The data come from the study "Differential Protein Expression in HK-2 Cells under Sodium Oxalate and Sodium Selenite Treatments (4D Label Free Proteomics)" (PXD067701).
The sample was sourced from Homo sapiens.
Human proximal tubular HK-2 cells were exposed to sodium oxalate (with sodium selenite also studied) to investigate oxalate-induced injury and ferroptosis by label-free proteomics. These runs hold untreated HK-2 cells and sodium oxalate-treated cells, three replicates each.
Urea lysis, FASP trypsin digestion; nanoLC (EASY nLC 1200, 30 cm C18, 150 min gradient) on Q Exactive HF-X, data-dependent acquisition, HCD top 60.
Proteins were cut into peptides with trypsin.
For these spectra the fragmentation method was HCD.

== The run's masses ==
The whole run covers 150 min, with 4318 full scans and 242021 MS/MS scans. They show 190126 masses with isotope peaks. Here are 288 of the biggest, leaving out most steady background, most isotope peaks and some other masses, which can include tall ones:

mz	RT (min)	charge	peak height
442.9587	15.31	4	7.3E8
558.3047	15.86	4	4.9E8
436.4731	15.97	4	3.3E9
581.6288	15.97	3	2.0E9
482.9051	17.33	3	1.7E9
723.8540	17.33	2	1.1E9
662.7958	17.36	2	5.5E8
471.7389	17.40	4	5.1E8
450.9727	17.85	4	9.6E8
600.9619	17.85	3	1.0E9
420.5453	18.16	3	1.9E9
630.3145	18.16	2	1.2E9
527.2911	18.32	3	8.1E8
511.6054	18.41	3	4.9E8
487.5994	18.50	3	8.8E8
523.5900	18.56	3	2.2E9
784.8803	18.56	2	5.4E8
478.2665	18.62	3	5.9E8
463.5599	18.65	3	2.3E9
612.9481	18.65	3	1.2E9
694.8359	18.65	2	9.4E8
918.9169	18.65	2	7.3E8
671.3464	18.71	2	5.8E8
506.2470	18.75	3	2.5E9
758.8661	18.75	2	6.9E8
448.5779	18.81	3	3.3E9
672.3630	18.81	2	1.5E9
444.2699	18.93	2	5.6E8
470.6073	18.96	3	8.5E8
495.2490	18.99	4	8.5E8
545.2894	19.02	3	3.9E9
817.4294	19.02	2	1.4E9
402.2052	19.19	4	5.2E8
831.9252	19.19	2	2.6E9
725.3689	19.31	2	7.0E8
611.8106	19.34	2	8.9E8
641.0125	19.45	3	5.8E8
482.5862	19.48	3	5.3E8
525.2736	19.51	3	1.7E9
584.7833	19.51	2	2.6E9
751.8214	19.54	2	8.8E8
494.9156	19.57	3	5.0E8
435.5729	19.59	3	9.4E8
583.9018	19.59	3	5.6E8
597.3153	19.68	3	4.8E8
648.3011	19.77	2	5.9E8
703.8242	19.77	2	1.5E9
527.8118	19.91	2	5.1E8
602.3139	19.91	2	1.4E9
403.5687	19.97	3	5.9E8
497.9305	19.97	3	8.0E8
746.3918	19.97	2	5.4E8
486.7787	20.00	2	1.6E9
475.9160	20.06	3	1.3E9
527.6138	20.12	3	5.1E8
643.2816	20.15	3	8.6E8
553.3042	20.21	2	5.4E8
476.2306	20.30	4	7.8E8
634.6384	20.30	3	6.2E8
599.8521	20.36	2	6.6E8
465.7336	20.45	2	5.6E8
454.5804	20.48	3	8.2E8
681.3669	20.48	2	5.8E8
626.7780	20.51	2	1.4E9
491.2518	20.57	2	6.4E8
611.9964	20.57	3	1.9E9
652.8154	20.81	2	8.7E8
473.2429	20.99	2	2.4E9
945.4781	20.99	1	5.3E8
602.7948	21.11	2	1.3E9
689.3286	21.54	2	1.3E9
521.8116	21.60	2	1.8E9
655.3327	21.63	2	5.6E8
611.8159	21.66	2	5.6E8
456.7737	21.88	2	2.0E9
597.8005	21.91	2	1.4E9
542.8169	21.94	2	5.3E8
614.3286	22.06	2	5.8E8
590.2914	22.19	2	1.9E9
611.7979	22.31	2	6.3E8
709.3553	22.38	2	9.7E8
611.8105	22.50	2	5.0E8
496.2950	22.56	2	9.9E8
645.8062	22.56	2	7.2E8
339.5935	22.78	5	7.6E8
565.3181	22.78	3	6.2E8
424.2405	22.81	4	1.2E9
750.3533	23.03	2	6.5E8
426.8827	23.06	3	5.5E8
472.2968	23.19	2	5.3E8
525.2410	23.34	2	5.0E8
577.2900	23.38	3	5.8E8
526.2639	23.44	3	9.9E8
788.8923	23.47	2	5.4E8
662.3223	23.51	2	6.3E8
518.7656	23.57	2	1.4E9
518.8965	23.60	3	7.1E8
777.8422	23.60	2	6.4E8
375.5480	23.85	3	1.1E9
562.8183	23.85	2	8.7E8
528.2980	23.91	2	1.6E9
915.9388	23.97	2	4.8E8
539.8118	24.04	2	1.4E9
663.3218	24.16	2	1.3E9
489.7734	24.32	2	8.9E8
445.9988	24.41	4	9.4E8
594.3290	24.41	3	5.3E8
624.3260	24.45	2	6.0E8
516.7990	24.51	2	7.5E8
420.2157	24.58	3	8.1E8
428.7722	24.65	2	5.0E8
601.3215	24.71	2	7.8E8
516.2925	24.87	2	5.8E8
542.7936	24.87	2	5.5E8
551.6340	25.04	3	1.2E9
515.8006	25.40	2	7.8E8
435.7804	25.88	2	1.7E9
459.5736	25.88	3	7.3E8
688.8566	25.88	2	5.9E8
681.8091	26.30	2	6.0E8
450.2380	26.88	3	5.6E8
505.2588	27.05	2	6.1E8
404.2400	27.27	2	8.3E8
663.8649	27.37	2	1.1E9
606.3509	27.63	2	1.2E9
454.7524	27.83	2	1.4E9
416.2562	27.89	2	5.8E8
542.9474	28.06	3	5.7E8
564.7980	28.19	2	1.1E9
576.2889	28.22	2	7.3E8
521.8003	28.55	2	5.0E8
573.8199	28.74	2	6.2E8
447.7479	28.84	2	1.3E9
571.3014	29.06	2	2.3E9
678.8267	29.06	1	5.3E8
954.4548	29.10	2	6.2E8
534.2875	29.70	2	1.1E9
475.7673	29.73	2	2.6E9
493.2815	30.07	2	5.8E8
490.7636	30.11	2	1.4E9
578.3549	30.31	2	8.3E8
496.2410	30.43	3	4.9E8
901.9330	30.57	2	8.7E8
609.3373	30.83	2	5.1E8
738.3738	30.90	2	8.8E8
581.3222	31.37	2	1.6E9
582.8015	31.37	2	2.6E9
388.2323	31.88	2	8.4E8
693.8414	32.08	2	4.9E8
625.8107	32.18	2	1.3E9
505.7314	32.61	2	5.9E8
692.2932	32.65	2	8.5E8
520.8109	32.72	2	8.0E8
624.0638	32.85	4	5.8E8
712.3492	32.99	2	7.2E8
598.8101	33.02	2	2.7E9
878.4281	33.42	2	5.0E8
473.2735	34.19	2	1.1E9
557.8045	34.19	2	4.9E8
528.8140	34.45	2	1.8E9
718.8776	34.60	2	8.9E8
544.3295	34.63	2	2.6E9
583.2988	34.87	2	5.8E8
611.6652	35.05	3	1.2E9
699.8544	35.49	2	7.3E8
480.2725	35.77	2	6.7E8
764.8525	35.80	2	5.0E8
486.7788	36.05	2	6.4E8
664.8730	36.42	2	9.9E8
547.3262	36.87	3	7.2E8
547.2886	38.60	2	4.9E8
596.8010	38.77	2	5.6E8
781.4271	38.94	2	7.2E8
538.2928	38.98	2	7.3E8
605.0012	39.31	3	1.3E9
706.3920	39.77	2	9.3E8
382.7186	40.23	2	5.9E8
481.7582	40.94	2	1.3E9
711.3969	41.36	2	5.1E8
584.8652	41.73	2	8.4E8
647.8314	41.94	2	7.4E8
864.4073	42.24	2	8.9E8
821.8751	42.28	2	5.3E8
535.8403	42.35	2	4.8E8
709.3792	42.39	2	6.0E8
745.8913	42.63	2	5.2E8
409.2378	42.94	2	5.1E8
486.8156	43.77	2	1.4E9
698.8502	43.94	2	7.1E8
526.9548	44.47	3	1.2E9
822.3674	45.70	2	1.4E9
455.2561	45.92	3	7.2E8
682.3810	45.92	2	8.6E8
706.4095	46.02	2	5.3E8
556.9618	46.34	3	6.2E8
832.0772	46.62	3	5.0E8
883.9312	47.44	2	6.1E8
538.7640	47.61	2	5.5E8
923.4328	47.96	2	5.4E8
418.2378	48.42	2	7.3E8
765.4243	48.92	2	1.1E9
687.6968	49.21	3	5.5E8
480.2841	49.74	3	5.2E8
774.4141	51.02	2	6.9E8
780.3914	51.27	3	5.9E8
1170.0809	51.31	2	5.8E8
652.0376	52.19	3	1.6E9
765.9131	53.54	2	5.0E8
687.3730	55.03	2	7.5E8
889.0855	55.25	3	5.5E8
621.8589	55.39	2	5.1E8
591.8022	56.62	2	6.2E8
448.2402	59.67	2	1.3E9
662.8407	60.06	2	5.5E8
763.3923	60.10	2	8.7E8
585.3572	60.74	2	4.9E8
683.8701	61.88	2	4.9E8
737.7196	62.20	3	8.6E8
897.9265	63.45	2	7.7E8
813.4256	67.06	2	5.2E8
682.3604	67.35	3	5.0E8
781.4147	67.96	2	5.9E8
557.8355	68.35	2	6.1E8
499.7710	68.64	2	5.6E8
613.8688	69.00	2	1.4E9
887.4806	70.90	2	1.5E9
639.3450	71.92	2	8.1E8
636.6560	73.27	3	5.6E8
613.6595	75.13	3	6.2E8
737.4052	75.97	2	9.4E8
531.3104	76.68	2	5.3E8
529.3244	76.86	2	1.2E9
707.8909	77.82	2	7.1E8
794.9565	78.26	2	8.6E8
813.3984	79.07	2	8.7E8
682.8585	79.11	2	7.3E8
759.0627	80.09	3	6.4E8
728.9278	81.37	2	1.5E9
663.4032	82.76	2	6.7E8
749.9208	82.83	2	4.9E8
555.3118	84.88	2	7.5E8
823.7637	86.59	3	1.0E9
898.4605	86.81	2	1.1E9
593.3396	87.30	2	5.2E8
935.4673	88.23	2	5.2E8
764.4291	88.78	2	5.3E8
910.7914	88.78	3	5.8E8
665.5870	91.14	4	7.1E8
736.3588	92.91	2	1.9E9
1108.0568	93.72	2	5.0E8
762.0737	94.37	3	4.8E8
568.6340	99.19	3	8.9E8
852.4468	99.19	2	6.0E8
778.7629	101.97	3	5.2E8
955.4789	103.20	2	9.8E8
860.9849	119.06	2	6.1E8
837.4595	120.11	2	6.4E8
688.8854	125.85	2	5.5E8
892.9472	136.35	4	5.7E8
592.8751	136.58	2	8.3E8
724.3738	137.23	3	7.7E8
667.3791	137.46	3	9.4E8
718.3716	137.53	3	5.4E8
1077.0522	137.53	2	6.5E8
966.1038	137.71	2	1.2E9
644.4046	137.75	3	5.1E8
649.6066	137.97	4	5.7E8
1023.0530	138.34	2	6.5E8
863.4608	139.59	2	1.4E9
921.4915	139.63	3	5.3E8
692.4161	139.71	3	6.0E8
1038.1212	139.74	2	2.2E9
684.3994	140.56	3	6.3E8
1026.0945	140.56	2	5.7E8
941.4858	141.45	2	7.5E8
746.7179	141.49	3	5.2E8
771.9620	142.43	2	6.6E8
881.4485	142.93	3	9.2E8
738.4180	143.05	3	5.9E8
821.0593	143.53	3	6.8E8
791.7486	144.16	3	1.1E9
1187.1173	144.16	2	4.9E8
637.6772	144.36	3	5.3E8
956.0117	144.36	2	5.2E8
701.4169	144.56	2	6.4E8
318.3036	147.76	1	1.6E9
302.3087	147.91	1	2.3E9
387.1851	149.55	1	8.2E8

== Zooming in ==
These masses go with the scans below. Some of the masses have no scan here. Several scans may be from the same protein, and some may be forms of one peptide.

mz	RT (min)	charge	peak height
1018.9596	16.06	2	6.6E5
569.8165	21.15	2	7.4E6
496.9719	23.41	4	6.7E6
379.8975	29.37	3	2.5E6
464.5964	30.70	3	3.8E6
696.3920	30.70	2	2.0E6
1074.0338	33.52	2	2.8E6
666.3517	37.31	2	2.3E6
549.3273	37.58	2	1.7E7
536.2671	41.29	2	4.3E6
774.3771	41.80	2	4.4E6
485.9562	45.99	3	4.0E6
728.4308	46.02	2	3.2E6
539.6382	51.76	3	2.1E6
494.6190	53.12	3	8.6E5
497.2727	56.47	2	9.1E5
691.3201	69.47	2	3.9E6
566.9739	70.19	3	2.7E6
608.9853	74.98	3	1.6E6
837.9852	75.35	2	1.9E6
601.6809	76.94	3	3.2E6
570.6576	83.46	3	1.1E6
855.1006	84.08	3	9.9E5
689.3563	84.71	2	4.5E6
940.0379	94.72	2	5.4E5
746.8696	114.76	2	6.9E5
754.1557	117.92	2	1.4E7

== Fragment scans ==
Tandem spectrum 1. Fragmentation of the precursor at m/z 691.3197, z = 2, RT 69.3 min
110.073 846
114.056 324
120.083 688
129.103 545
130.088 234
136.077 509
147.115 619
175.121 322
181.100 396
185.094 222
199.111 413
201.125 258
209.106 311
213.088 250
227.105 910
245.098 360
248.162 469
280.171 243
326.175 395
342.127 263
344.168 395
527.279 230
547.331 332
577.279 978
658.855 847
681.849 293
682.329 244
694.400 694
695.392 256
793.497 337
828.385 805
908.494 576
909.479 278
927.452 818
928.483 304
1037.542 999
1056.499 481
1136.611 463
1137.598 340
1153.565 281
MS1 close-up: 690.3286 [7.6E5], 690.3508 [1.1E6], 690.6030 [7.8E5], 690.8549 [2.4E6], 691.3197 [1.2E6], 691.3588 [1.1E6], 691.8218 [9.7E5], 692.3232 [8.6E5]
Ranking:
1. (+42.01)-ADPEVC(+57.02)C(+57.02)FITK (prob. 99%)
Protein: Zinc finger CCCH-type antiviral protein 1 (ZC3HAV1, Q7Z2W4)
Fragment annotation:
| m/z | ion |
|---|---|
| 147.12 | y1 |
| 248.16 | y2 |
| 828.39 | y6 |
| 927.45 | y7 |
| 1056.50 | y8 |
| 577.28 | y9++ |
| 114.06 | b1 |
| 129.10 | y1-H2O |
| 130.09 | y1-NH3 |
| 326.18 | internal-PEV |
| 120.08 | imm. F |

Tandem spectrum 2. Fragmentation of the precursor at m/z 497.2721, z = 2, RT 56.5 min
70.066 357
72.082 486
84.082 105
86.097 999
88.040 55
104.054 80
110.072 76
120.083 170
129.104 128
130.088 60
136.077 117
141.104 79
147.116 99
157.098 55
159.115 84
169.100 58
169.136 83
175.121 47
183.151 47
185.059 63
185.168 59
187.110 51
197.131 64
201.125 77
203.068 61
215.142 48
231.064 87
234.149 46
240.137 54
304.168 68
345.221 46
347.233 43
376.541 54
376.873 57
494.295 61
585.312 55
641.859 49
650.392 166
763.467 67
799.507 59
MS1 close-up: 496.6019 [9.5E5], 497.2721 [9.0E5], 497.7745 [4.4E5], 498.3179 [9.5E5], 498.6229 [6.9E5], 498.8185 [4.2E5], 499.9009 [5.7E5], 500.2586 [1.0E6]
Ranking:
1. DDIGVFLSK (prob. 99%)
Protein: Recombining binding protein suppressor of hairless (RBPJ, Q06330)
Fragment annotation:
| m/z | ion |
|---|---|
| 147.12 | y1 |
| 234.15 | y2 |
| 347.23 | y3 |
| 494.30 | y4 |
| 650.39 | y6 |
| 763.47 | y7 |
| 231.06 | b2 |
| 129.10 | y1-H2O |
| 130.09 | y1-NH3 |
| 88.04 | a1 |
| 203.07 | a2 |
| 157.10 | internal-GV |
| 201.13 | internal-LS |
| 304.17 | internal-GVF |
| 72.08 | imm. V |
| 84.08 | imm. K-NH3 |
| 86.10 | imm. L/I |
| 120.08 | imm. F |

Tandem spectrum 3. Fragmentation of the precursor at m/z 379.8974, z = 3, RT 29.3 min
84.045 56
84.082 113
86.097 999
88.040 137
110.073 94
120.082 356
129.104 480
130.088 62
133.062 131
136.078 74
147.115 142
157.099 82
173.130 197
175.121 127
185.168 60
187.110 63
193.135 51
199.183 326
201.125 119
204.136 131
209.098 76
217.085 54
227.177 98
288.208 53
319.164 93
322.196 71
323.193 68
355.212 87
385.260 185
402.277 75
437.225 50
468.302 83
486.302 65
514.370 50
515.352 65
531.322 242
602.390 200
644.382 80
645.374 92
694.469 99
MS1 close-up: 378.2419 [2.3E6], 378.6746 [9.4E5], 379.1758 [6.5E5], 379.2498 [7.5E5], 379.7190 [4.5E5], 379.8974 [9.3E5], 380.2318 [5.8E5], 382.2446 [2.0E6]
Ranking:
1. DQTVLILHAK (prob. 45%)
Protein: Recombining binding protein suppressor of hairless (RBPJ, Q06330), if the peptide is right
Fragment annotation:
| m/z | ion |
|---|---|
| 147.12 | y1 |
| 355.21 | y3 |
| 468.30 | y4 |
| 694.47 | y6 |
| 129.10 | y1-H2O |
| 130.09 | y1-NH3 |
| 201.13 | y2-NH3 |
| 88.04 | a1 |
| 84.05 | imm. Q-NH3 |
| 84.08 | imm. K-NH3 |
| 86.10 | imm. L/I |
| 110.07 | imm. H |

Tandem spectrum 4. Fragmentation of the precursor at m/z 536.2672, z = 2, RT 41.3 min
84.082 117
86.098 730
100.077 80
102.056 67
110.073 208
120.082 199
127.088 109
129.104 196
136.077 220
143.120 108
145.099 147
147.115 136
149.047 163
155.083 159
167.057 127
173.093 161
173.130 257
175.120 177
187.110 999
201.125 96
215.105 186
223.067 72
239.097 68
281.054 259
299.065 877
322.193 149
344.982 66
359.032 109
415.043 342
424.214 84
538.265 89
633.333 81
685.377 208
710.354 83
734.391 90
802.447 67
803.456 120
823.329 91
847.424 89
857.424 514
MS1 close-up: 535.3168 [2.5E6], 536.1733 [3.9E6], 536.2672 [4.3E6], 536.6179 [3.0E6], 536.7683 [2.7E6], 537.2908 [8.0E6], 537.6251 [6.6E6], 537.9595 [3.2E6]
Ranking:
1. DVGDSFYIR (prob. 30%)
Protein: Tight junction protein 1 (TJP1, Q07157), if the peptide is right
Fragment annotation:
| m/z | ion |
|---|---|
| 175.12 | y1 |
| 685.38 | y5 |
| 857.42 | y7 |
| 215.11 | b2 |
| 187.11 | a2 |
| 86.10 | imm. L/I |
| 120.08 | imm. F |
| 136.08 | imm. Y |

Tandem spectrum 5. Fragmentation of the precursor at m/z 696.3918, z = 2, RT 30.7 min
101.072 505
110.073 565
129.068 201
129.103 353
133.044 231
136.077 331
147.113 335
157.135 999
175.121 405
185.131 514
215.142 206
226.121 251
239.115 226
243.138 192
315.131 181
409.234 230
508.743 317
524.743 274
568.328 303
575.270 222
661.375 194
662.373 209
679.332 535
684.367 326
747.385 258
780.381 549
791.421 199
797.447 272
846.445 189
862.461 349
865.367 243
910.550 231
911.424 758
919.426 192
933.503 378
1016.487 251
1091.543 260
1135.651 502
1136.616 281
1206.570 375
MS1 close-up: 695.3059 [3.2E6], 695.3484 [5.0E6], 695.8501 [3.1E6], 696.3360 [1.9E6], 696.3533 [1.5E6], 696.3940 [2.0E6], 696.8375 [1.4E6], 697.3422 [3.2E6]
Ranking:
1. GAQPQLIFQPHR (prob. 85%)
Protein: Cell cycle and apoptosis regulator protein 2 (CCAR2, Q8N163)
Fragment annotation:
| m/z | ion |
|---|---|
| 175.12 | y1 |
| 409.23 | y3 |
| 684.37 | y5 |
| 797.45 | y6 |
| 1135.65 | y9 |
| 568.33 | y9++ |
| 129.07 | b2 |
| 239.12 | b3-H2O |
| 101.07 | a2 |
| 110.07 | imm. H |

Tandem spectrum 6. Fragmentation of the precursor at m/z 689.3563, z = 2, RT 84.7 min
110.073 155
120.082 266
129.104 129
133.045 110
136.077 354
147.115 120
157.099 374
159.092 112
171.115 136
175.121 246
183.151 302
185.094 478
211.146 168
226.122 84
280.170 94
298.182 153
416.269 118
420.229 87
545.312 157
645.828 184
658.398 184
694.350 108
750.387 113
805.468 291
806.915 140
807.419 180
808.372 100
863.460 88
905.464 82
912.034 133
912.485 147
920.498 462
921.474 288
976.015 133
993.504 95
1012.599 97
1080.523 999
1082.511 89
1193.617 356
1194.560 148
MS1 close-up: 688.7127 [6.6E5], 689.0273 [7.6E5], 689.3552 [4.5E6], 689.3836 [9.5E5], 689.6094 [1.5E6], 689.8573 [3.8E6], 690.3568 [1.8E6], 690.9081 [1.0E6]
Ranking:
1. SPIC(+57.02)DFLELQR (prob. 99%)
Protein: Cell cycle and apoptosis regulator protein 2 (CCAR2, Q8N163)
Fragment annotation:
| m/z | ion |
|---|---|
| 175.12 | y1 |
| 416.27 | y3 |
| 545.31 | y4 |
| 658.40 | y5 |
| 805.47 | y6 |
| 920.50 | y7 |
| 1080.52 | y8 |
| 1193.62 | y9 |
| 185.09 | b2 |
| 298.18 | b3 |
| 280.17 | b3-H2O |
| 157.10 | a2 |
| 183.15 | internal-PI-CO |
| 211.15 | internal-PI |
| 120.08 | imm. F |
| 133.05 | imm. C(cam) |

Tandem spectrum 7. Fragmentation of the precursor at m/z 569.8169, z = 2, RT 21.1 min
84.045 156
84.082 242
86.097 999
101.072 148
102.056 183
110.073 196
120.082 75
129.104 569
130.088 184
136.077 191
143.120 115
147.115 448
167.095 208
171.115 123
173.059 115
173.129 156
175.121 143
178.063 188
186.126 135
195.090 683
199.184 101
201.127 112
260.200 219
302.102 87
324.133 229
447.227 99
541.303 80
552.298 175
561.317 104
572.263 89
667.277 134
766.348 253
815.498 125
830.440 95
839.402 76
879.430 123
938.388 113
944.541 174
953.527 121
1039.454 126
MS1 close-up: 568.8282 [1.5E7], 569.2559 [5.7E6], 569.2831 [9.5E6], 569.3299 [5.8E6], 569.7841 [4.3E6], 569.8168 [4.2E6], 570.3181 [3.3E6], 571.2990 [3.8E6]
Ranking:
1. GHEVEDVIIK (prob. 99%)
Protein: Regulator of nonsense transcripts 1 (UPF1, Q92900)
Fragment annotation:
| m/z | ion |
|---|---|
| 147.12 | y1 |
| 260.20 | y2 |
| 815.50 | y7 |
| 944.54 | y8 |
| 541.30 | y9++ |
| 195.09 | b2 |
| 324.13 | b3 |
| 667.28 | b6 |
| 766.35 | b7 |
| 879.43 | b8 |
| 129.10 | y1-H2O |
| 130.09 | y1-NH3 |
| 167.10 | a2 |
| 84.05 | imm. E-H2O |
| 84.08 | imm. K-NH3 |
| 86.10 | imm. L/I |
| 102.06 | imm. E |
| 110.07 | imm. H |

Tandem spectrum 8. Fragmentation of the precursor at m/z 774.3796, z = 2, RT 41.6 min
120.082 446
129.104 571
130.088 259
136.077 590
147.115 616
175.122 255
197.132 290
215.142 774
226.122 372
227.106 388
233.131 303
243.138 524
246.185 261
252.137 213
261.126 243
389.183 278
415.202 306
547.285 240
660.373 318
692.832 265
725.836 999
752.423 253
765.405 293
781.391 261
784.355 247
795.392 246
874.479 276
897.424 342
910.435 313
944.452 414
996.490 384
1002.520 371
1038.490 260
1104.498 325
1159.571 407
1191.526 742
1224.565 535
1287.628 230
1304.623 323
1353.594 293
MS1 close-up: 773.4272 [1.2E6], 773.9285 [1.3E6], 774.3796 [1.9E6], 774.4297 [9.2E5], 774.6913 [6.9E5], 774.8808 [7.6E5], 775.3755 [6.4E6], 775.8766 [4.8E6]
Ranking:
1. YPQYVIEYTEDK (prob. 99%)
Protein: Zinc finger CCCH-type antiviral protein 1 (ZC3HAV1, Q7Z2W4)
Fragment annotation:
| m/z | ion |
|---|---|
| 147.12 | y1 |
| 784.36 | y6 |
| 897.42 | y7 |
| 996.49 | y8 |
| 1159.57 | y9 |
| 1287.63 | y10 |
| 692.83 | y11++ |
| 261.13 | b2 |
| 389.18 | b3 |
| 129.10 | y1-H2O |
| 130.09 | y1-NH3 |
| 1038.49 | b8-H2O |
| 233.13 | a2 |
| 136.08 | imm. Y |

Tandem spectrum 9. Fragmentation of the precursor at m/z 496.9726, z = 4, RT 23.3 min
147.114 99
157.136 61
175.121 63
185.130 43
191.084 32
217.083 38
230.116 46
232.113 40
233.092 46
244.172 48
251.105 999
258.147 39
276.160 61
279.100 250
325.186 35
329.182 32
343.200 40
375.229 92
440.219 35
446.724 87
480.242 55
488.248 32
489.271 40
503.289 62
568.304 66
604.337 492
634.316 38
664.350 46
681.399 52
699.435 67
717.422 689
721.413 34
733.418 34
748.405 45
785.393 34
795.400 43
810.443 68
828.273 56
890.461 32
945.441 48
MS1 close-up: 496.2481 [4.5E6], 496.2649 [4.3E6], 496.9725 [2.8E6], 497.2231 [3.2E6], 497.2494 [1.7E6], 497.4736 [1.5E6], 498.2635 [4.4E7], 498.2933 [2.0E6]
Ranking:
1. VDDHDSEEIC(+57.02)LDHLC(+57.02)K (prob. 60%)
Protein: Zinc finger CCCH-type antiviral protein 1 (ZC3HAV1, Q7Z2W4), if the peptide is right
Fragment annotation:
| m/z | ion |
|---|---|
| 147.11 | y1 |
| 785.39 | y6 |
| 945.44 | y7 |

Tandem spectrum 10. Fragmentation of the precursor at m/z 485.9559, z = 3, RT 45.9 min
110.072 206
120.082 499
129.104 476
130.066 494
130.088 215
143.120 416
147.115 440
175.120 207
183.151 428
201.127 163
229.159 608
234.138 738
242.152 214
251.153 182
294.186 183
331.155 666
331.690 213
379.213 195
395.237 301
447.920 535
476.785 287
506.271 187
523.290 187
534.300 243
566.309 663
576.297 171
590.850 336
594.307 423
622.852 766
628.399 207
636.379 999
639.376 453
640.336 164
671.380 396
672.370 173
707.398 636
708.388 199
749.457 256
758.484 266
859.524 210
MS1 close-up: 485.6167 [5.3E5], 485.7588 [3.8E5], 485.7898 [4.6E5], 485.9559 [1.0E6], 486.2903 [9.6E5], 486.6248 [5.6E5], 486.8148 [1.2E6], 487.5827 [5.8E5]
Ranking:
1. IHQTNLILQTFK (prob. 99%)
Protein: Programmed cell death protein 10 (PDCD10, Q9BUL8)
Fragment annotation:
| m/z | ion |
|---|---|
| 147.12 | y1 |
| 294.19 | y2 |
| 395.24 | y3 |
| 523.29 | y4 |
| 636.38 | y5 |
| 749.46 | y6 |
| 251.15 | b2 |
| 379.21 | b3 |
| 594.31 | b5 |
| 707.40 | b6 |
| 129.10 | y1-H2O |
| 130.09 | y1-NH3 |
| 506.27 | y4-NH3 |
| 576.30 | b5-H2O |
| 566.31 | a5 |
| 110.07 | imm. H |
| 120.08 | imm. F |

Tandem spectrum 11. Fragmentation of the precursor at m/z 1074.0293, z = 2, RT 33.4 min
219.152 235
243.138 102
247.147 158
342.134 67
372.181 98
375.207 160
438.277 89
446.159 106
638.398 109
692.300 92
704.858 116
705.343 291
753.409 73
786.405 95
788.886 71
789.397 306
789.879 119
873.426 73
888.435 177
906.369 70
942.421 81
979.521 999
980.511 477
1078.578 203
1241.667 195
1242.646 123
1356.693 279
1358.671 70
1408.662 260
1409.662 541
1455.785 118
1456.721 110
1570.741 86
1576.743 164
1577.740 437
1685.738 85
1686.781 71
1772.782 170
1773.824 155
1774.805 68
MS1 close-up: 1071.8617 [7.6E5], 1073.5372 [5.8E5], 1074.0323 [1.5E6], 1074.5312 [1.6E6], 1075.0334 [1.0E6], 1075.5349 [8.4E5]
Ranking:
1. LEEPTPAPSTSYSPQ(+0.98)ADSLR (prob. 30%)
Protein: Tight junction protein 1 (TJP1, Q07157), if the peptide is right
Fragment annotation:
| m/z | ion |
|---|---|
| 1409.66 | y13 |
| 705.34 | y13++ |
| 1577.74 | y15 |
| 789.40 | y15++ |
| 888.44 | y17++ |
| 243.14 | b2 |
| 372.18 | b3 |
| 1772.78 | b17 |

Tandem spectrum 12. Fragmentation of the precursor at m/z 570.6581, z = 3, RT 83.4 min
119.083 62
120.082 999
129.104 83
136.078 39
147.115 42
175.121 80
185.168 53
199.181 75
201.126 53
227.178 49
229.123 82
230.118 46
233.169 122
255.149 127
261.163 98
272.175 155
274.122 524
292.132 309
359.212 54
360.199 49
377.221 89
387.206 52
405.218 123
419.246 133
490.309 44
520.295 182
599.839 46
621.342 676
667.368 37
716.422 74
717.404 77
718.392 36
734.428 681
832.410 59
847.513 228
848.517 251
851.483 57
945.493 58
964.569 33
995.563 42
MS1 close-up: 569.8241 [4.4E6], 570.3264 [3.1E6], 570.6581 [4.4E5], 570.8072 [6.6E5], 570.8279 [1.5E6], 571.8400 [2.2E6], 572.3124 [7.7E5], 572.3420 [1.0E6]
Ranking:
1. IDSPVSFLALHNQIR (prob. 60%)
Protein: Regulator of nonsense transcripts 1 (UPF1, Q92900), if the peptide is right
Fragment annotation:
| m/z | ion |
|---|---|
| 175.12 | y1 |
| 667.37 | y5 |
| 851.48 | y7 |
| 964.57 | y8 |
| 599.84 | y10++ |
| 201.13 | a2 |
| 120.08 | imm. F |

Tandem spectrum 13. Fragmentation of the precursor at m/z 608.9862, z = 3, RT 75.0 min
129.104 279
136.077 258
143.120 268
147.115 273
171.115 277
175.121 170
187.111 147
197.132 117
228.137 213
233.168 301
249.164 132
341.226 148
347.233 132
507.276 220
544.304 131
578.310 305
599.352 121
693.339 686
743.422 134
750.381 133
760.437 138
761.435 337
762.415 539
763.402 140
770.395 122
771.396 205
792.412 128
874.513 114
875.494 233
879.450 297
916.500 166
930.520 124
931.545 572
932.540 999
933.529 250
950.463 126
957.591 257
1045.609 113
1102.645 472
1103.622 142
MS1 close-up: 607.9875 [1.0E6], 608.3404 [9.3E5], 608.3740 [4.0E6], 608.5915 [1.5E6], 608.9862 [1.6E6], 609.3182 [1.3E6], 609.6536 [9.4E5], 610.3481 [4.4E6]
Ranking:
1. LYQEVEIASVDAFQGR (prob. 90%)
Protein: Regulator of nonsense transcripts 1 (UPF1, Q92900)
Fragment annotation:
| m/z | ion |
|---|---|
| 175.12 | y1 |
| 507.28 | y4 |
| 578.31 | y5 |
| 693.34 | y6 |
| 792.41 | y7 |
| 879.45 | y8 |
| 950.46 | y9 |
| 249.16 | a2 |
| 136.08 | imm. Y |

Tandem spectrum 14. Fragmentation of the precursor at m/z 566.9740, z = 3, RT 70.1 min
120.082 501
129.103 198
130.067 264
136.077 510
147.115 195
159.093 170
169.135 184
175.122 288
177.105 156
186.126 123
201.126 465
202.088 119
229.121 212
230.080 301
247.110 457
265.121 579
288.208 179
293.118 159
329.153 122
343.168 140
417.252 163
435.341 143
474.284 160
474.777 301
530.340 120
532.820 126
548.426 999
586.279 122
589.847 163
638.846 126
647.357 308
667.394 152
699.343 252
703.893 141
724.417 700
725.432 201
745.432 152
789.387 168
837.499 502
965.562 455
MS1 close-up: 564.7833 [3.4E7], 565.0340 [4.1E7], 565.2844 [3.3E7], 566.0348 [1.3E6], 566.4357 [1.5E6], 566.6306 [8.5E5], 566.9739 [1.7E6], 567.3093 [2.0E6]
Ranking:
1. EYLDNVQLGHILER (prob. 99%)
Protein: ATP-binding cassette sub-family D member 3 (ABCD3, P28288)
Fragment annotation:
| m/z | ion |
|---|---|
| 175.12 | y1 |
| 417.25 | y3 |
| 530.34 | y4 |
| 667.39 | y5 |
| 724.42 | y6 |
| 837.50 | y7 |
| 965.56 | y8 |
| 532.82 | y9++ |
| 589.85 | y10++ |
| 647.36 | y11++ |
| 703.89 | y12++ |
| 293.12 | b2 |
| 474.28 | y8-H2O++ |
| 474.78 | y8-NH3++ |
| 638.85 | y11-NH3++ |
| 265.12 | a2 |
| 201.13 | internal-LD-CO |
| 229.12 | internal-LD |
| 230.08 | internal-DN |
| 136.08 | imm. Y |

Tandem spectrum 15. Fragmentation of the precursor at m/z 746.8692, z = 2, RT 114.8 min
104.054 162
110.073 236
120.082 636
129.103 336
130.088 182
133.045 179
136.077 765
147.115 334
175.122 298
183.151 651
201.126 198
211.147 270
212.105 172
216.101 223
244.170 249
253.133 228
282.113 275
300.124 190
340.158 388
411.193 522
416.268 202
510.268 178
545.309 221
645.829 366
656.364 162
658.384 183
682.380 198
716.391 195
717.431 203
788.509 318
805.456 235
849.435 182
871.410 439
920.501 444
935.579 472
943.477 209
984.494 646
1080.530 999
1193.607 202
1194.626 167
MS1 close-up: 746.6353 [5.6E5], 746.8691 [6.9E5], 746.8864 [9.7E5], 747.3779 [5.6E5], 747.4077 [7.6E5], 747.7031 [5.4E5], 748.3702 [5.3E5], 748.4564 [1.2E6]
Against scan 6, the neutral mass is about 115.03 Da heavier. Shared peaks include scan 6's y1, y3, y4, y5, y6, y7, y8 and y9. Shifted by that mass: that scan's b2 to 300.12 (b3 here).
Ranking:
1. DSPIC(+57.02)DFLELQR (prob. 99%)
Protein: Cell cycle and apoptosis regulator protein 2 (CCAR2, Q8N163)
Fragment annotation:
| m/z | ion |
|---|---|
| 175.12 | y1 |
| 416.27 | y3 |
| 545.31 | y4 |
| 658.38 | y5 |
| 805.46 | y6 |
| 920.50 | y7 |
| 1080.53 | y8 |
| 1193.61 | y9 |
| 645.83 | y10++ |
| 300.12 | b3 |
| 282.11 | b3-H2O |
| 120.08 | imm. F |
| 133.05 | imm. C(cam) |

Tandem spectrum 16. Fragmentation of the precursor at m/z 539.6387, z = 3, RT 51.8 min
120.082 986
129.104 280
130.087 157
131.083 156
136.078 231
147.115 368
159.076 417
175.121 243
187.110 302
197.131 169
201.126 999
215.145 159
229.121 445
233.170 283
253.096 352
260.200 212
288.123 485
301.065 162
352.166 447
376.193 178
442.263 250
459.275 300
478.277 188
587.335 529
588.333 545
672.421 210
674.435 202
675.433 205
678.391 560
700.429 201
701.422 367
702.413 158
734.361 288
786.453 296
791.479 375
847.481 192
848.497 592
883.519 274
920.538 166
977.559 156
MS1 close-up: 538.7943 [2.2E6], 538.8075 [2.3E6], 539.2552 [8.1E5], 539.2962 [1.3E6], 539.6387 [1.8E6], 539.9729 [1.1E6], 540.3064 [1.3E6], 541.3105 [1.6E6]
Ranking:
1. DHVPLATPNGDVLIR (prob. 30%)
Protein: ATP-binding cassette sub-family D member 3 (ABCD3, P28288), if the peptide is right
Fragment annotation:
| m/z | ion |
|---|---|
| 175.12 | y1 |
| 786.45 | y7 |
| 253.10 | b2 |
| 352.17 | b3 |

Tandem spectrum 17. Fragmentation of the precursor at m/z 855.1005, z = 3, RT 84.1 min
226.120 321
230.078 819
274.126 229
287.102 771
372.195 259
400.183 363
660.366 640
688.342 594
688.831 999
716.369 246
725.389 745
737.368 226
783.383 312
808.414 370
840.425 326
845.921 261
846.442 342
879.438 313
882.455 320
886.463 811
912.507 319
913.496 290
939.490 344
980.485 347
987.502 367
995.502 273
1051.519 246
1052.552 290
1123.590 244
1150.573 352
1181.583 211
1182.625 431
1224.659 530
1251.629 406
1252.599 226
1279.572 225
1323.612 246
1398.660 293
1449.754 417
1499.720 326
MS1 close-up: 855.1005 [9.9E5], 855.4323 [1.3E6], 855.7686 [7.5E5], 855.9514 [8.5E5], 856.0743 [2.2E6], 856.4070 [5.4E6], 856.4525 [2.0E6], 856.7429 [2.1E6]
Ranking:
1. NDGIIYSTSLTFTYTPEPGPRPH (prob. 90%)
Protein: Recombining binding protein suppressor of hairless (RBPJ, Q06330)
Fragment annotation:
| m/z | ion |
|---|---|
| 660.37 | y6 |
| 886.46 | y8 |
| 987.50 | y9 |
| 1150.57 | y10 |
| 1251.63 | y11 |
| 1398.66 | y12 |
| 1499.72 | y13 |
| 230.08 | b2 |
| 287.10 | b3 |
| 400.18 | b4 |

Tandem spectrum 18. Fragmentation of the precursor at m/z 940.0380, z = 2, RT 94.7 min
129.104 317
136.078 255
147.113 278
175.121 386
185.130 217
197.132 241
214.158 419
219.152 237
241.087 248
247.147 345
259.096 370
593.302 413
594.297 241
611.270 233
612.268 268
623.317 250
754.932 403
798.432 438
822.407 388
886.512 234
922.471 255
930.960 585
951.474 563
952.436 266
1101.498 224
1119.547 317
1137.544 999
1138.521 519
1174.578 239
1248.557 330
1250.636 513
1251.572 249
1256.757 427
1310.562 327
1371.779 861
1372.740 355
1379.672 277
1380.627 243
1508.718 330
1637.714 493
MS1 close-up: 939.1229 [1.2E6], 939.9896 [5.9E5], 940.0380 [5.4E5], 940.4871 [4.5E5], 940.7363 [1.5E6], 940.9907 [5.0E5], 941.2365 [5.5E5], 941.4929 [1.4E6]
Ranking:
1. ALVSHN(+0.98)GSLINVGSLLQR (prob. 90%)
Protein: Cell cycle and apoptosis regulator protein 2 (CCAR2, Q8N163)
Fragment annotation:
| m/z | ion |
|---|---|
| 175.12 | y1 |
| 886.51 | y8 |
| 1256.76 | y12 |
| 1371.78 | y13 |
| 754.93 | y14++ |
| 798.43 | y15++ |
| 185.13 | b2 |
| 623.32 | b6 |

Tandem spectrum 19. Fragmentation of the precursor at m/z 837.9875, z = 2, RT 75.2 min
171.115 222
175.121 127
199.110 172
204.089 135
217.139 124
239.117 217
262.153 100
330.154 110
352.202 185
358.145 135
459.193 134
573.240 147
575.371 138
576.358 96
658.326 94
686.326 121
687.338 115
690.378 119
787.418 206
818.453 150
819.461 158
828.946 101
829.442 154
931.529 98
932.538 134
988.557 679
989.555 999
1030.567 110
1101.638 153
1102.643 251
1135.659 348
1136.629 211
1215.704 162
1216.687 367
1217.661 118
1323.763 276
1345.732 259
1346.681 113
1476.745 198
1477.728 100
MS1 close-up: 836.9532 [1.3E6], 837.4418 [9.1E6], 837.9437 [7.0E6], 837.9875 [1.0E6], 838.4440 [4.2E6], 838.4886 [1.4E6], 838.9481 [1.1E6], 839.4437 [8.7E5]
Ranking: none found

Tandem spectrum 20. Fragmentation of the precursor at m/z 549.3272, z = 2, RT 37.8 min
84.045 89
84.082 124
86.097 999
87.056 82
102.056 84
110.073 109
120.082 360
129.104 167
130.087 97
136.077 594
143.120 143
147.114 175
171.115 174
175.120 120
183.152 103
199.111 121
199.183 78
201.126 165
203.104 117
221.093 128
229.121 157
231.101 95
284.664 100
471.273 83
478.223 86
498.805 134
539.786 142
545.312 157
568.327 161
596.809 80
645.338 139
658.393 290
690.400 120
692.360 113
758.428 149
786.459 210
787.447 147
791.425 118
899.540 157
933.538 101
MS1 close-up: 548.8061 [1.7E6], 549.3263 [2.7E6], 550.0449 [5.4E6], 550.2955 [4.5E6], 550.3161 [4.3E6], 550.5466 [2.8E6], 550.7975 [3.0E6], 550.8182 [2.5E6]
Ranking:
1. TPLQLEIQR (prob. 99%)
Protein: Cell cycle and apoptosis regulator protein 2 (CCAR2, Q8N163)
Fragment annotation:
| m/z | ion |
|---|---|
| 175.12 | y1 |
| 545.31 | y4 |
| 658.39 | y5 |
| 786.46 | y6 |
| 899.54 | y7 |
| 498.81 | y8++ |
| 199.11 | b2 |
| 171.12 | a2 |
| 84.05 | imm. E-H2O |
| 86.10 | imm. L/I |
| 102.06 | imm. E |

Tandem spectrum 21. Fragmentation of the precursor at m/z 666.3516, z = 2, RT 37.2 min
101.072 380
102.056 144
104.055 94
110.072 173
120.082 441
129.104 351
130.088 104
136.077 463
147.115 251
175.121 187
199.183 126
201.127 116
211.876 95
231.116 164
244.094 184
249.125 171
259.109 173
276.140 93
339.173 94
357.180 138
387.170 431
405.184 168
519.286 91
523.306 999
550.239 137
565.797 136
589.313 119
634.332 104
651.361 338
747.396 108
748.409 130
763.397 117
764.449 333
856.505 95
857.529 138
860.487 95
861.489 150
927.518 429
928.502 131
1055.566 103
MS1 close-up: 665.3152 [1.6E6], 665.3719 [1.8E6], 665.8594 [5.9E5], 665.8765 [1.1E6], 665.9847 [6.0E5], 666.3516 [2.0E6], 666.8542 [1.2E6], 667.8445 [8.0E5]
Ranking:
1. EFQYLQPGPPR (prob. 99%)
Protein: Cell cycle and apoptosis regulator protein 2 (CCAR2, Q8N163)
Fragment annotation:
| m/z | ion |
|---|---|
| 175.12 | y1 |
| 523.31 | y5 |
| 651.36 | y6 |
| 764.45 | y7 |
| 927.52 | y8 |
| 1055.57 | y9 |
| 405.18 | b3 |
| 634.33 | y6-NH3 |
| 259.11 | b2-H2O |
| 387.17 | b3-H2O |
| 550.24 | b4-H2O |
| 102.06 | a1 |
| 249.13 | a2 |
| 276.14 | internal-FQ |
| 101.07 | imm. Q |
| 120.08 | imm. F |
| 136.08 | imm. Y |

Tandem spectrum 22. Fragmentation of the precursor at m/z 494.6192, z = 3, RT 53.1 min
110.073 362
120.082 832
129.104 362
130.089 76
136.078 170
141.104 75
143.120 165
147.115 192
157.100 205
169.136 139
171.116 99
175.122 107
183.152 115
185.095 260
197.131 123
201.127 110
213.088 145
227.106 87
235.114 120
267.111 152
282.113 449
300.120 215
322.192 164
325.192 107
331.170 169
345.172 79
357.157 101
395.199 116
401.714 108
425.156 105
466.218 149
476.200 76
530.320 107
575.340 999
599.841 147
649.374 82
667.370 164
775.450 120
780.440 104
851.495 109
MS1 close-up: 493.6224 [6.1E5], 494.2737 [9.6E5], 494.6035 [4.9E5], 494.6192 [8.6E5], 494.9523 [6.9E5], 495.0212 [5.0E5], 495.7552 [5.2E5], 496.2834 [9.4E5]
Ranking:
1. SPVSFLALHNQIR (prob. 99%)
Protein: Regulator of nonsense transcripts 1 (UPF1, Q92900)
Fragment annotation:
| m/z | ion |
|---|---|
| 175.12 | y1 |
| 530.32 | y4 |
| 667.37 | y5 |
| 780.44 | y6 |
| 851.50 | y7 |
| 599.84 | y10++ |
| 649.37 | y11++ |
| 185.10 | b2 |
| 157.10 | a2 |
| 322.19 | internal-ALH |
| 110.07 | imm. H |
| 120.08 | imm. F |

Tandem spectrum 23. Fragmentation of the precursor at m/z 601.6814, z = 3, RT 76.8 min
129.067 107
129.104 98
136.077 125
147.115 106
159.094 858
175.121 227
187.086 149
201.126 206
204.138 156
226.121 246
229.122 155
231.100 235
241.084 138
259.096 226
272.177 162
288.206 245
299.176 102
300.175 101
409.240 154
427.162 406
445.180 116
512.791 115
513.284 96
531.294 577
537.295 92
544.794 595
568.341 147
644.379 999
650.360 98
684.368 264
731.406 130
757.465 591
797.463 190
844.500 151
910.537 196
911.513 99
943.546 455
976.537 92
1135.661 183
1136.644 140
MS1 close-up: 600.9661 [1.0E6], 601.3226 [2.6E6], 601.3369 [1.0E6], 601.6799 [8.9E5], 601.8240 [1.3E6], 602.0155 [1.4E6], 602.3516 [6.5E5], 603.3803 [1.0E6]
Relative to scan 5, the neutral mass is about 411.25 Da heavier. Shared peaks include scan 5's y1, y3, y5 and y9.
Ranking:
1. QGILGAQPQLIFQPHR (prob. 90%)
Protein: Cell cycle and apoptosis regulator protein 2 (CCAR2, Q8N163)
Fragment annotation:
| m/z | ion |
|---|---|
| 175.12 | y1 |
| 409.24 | y3 |
| 537.30 | y4 |
| 684.37 | y5 |
| 910.54 | y7 |
| 1135.66 | y9 |
| 299.18 | b3 |

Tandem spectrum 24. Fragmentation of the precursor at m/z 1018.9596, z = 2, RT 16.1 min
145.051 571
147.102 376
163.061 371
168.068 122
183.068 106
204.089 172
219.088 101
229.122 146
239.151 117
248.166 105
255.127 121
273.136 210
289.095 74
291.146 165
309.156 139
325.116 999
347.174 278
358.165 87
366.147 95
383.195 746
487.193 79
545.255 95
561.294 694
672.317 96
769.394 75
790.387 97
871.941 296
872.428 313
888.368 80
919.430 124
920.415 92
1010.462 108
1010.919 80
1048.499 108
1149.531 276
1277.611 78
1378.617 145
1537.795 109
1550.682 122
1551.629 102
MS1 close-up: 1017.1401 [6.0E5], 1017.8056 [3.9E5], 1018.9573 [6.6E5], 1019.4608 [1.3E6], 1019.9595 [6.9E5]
Ranking:
1. LDEEGDTQTEETQPSETK (prob. 99%)
Protein: Eukaryotic translation initiation factor 2 subunit 2 (EIF2S2, P20042)
Fragment annotation:
| m/z | ion |
|---|---|
| 248.17 | y2 |
| 561.29 | y5 |
| 790.39 | y7 |
| 919.43 | y8 |
| 1048.50 | y9 |
| 1149.53 | y10 |
| 1277.61 | y11 |
| 1378.62 | y12 |
| 1550.68 | y14 |
| 229.12 | b2 |
| 358.17 | b3 |
| 888.37 | b8 |
| 672.32 | y6-NH3 |

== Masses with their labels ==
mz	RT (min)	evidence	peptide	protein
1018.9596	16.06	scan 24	LDEEGDTQTEETQPSETK	EIF2S2
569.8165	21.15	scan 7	GHEVEDVIIK	UPF1
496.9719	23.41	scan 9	VDDHDSEEIC(+57.02)LDHLC(+57.02)K (uncertain)	ZC3HAV1, if the peptide is right
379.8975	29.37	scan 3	DQTVLILHAK (only a guess)	RBPJ, if the peptide is right
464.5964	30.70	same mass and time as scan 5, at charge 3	GAQPQLIFQPHR	CCAR2
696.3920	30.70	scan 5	GAQPQLIFQPHR	CCAR2
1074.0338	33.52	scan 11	LEEPTPAPSTSYSPQ(+0.98)ADSLR (only a guess)	TJP1, if the peptide is right
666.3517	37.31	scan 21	EFQYLQPGPPR	CCAR2
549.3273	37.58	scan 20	TPLQLEIQR	CCAR2
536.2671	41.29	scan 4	DVGDSFYIR (only a guess)	TJP1, if the peptide is right
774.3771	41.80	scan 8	YPQYVIEYTEDK	ZC3HAV1
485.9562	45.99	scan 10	IHQTNLILQTFK	PDCD10
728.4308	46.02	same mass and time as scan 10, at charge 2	IHQTNLILQTFK	PDCD10
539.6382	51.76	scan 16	DHVPLATPNGDVLIR (only a guess)	ABCD3, if the peptide is right
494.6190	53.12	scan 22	SPVSFLALHNQIR	UPF1
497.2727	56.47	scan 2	DDIGVFLSK	RBPJ
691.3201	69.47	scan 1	(+42.01)-ADPEVC(+57.02)C(+57.02)FITK	ZC3HAV1
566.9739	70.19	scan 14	EYLDNVQLGHILER	ABCD3
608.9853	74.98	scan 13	LYQEVEIASVDAFQGR	UPF1
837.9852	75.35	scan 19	unlabelled	-
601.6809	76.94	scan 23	QGILGAQPQLIFQPHR	CCAR2
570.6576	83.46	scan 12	IDSPVSFLALHNQIR (uncertain)	UPF1, if the peptide is right
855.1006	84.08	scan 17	NDGIIYSTSLTFTYTPEPGPRPH	RBPJ
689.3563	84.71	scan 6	SPIC(+57.02)DFLELQR	CCAR2
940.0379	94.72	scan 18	ALVSHN(+0.98)GSLINVGSLLQR	CCAR2
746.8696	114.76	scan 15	DSPIC(+57.02)DFLELQR	CCAR2
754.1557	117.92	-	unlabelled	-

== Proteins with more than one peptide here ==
- Scans 1 and 8: 2 peptides of Zinc finger CCCH-type antiviral protein 1 (ZC3HAV1, Q7Z2W4). These scans cover residues 2-12 and 886-897 of its 902 residues. Scan 9 may belong here too.
- Scans 2 and 17: 2 peptides of Recombining binding protein suppressor of hairless (RBPJ, Q06330). These scans cover residues 151-159 and 431-453 of its 500 residues. Scan 3 may belong here too.
- Scans 5, 6, 15, 18, 20, 21 and 23: 7 peptides of Cell cycle and apoptosis regulator protein 2 (CCAR2, Q8N163). These scans cover residues 139-154, 234-245, 407-417, 801-818 and 897-905 of its 923 residues.
- Scans 7, 13 and 22: 3 peptides of Regulator of nonsense transcripts 1 (UPF1, Q92900). These scans cover residues 458-467, 565-577 and 828-843 of its 1129 residues. Scan 12 may belong here too.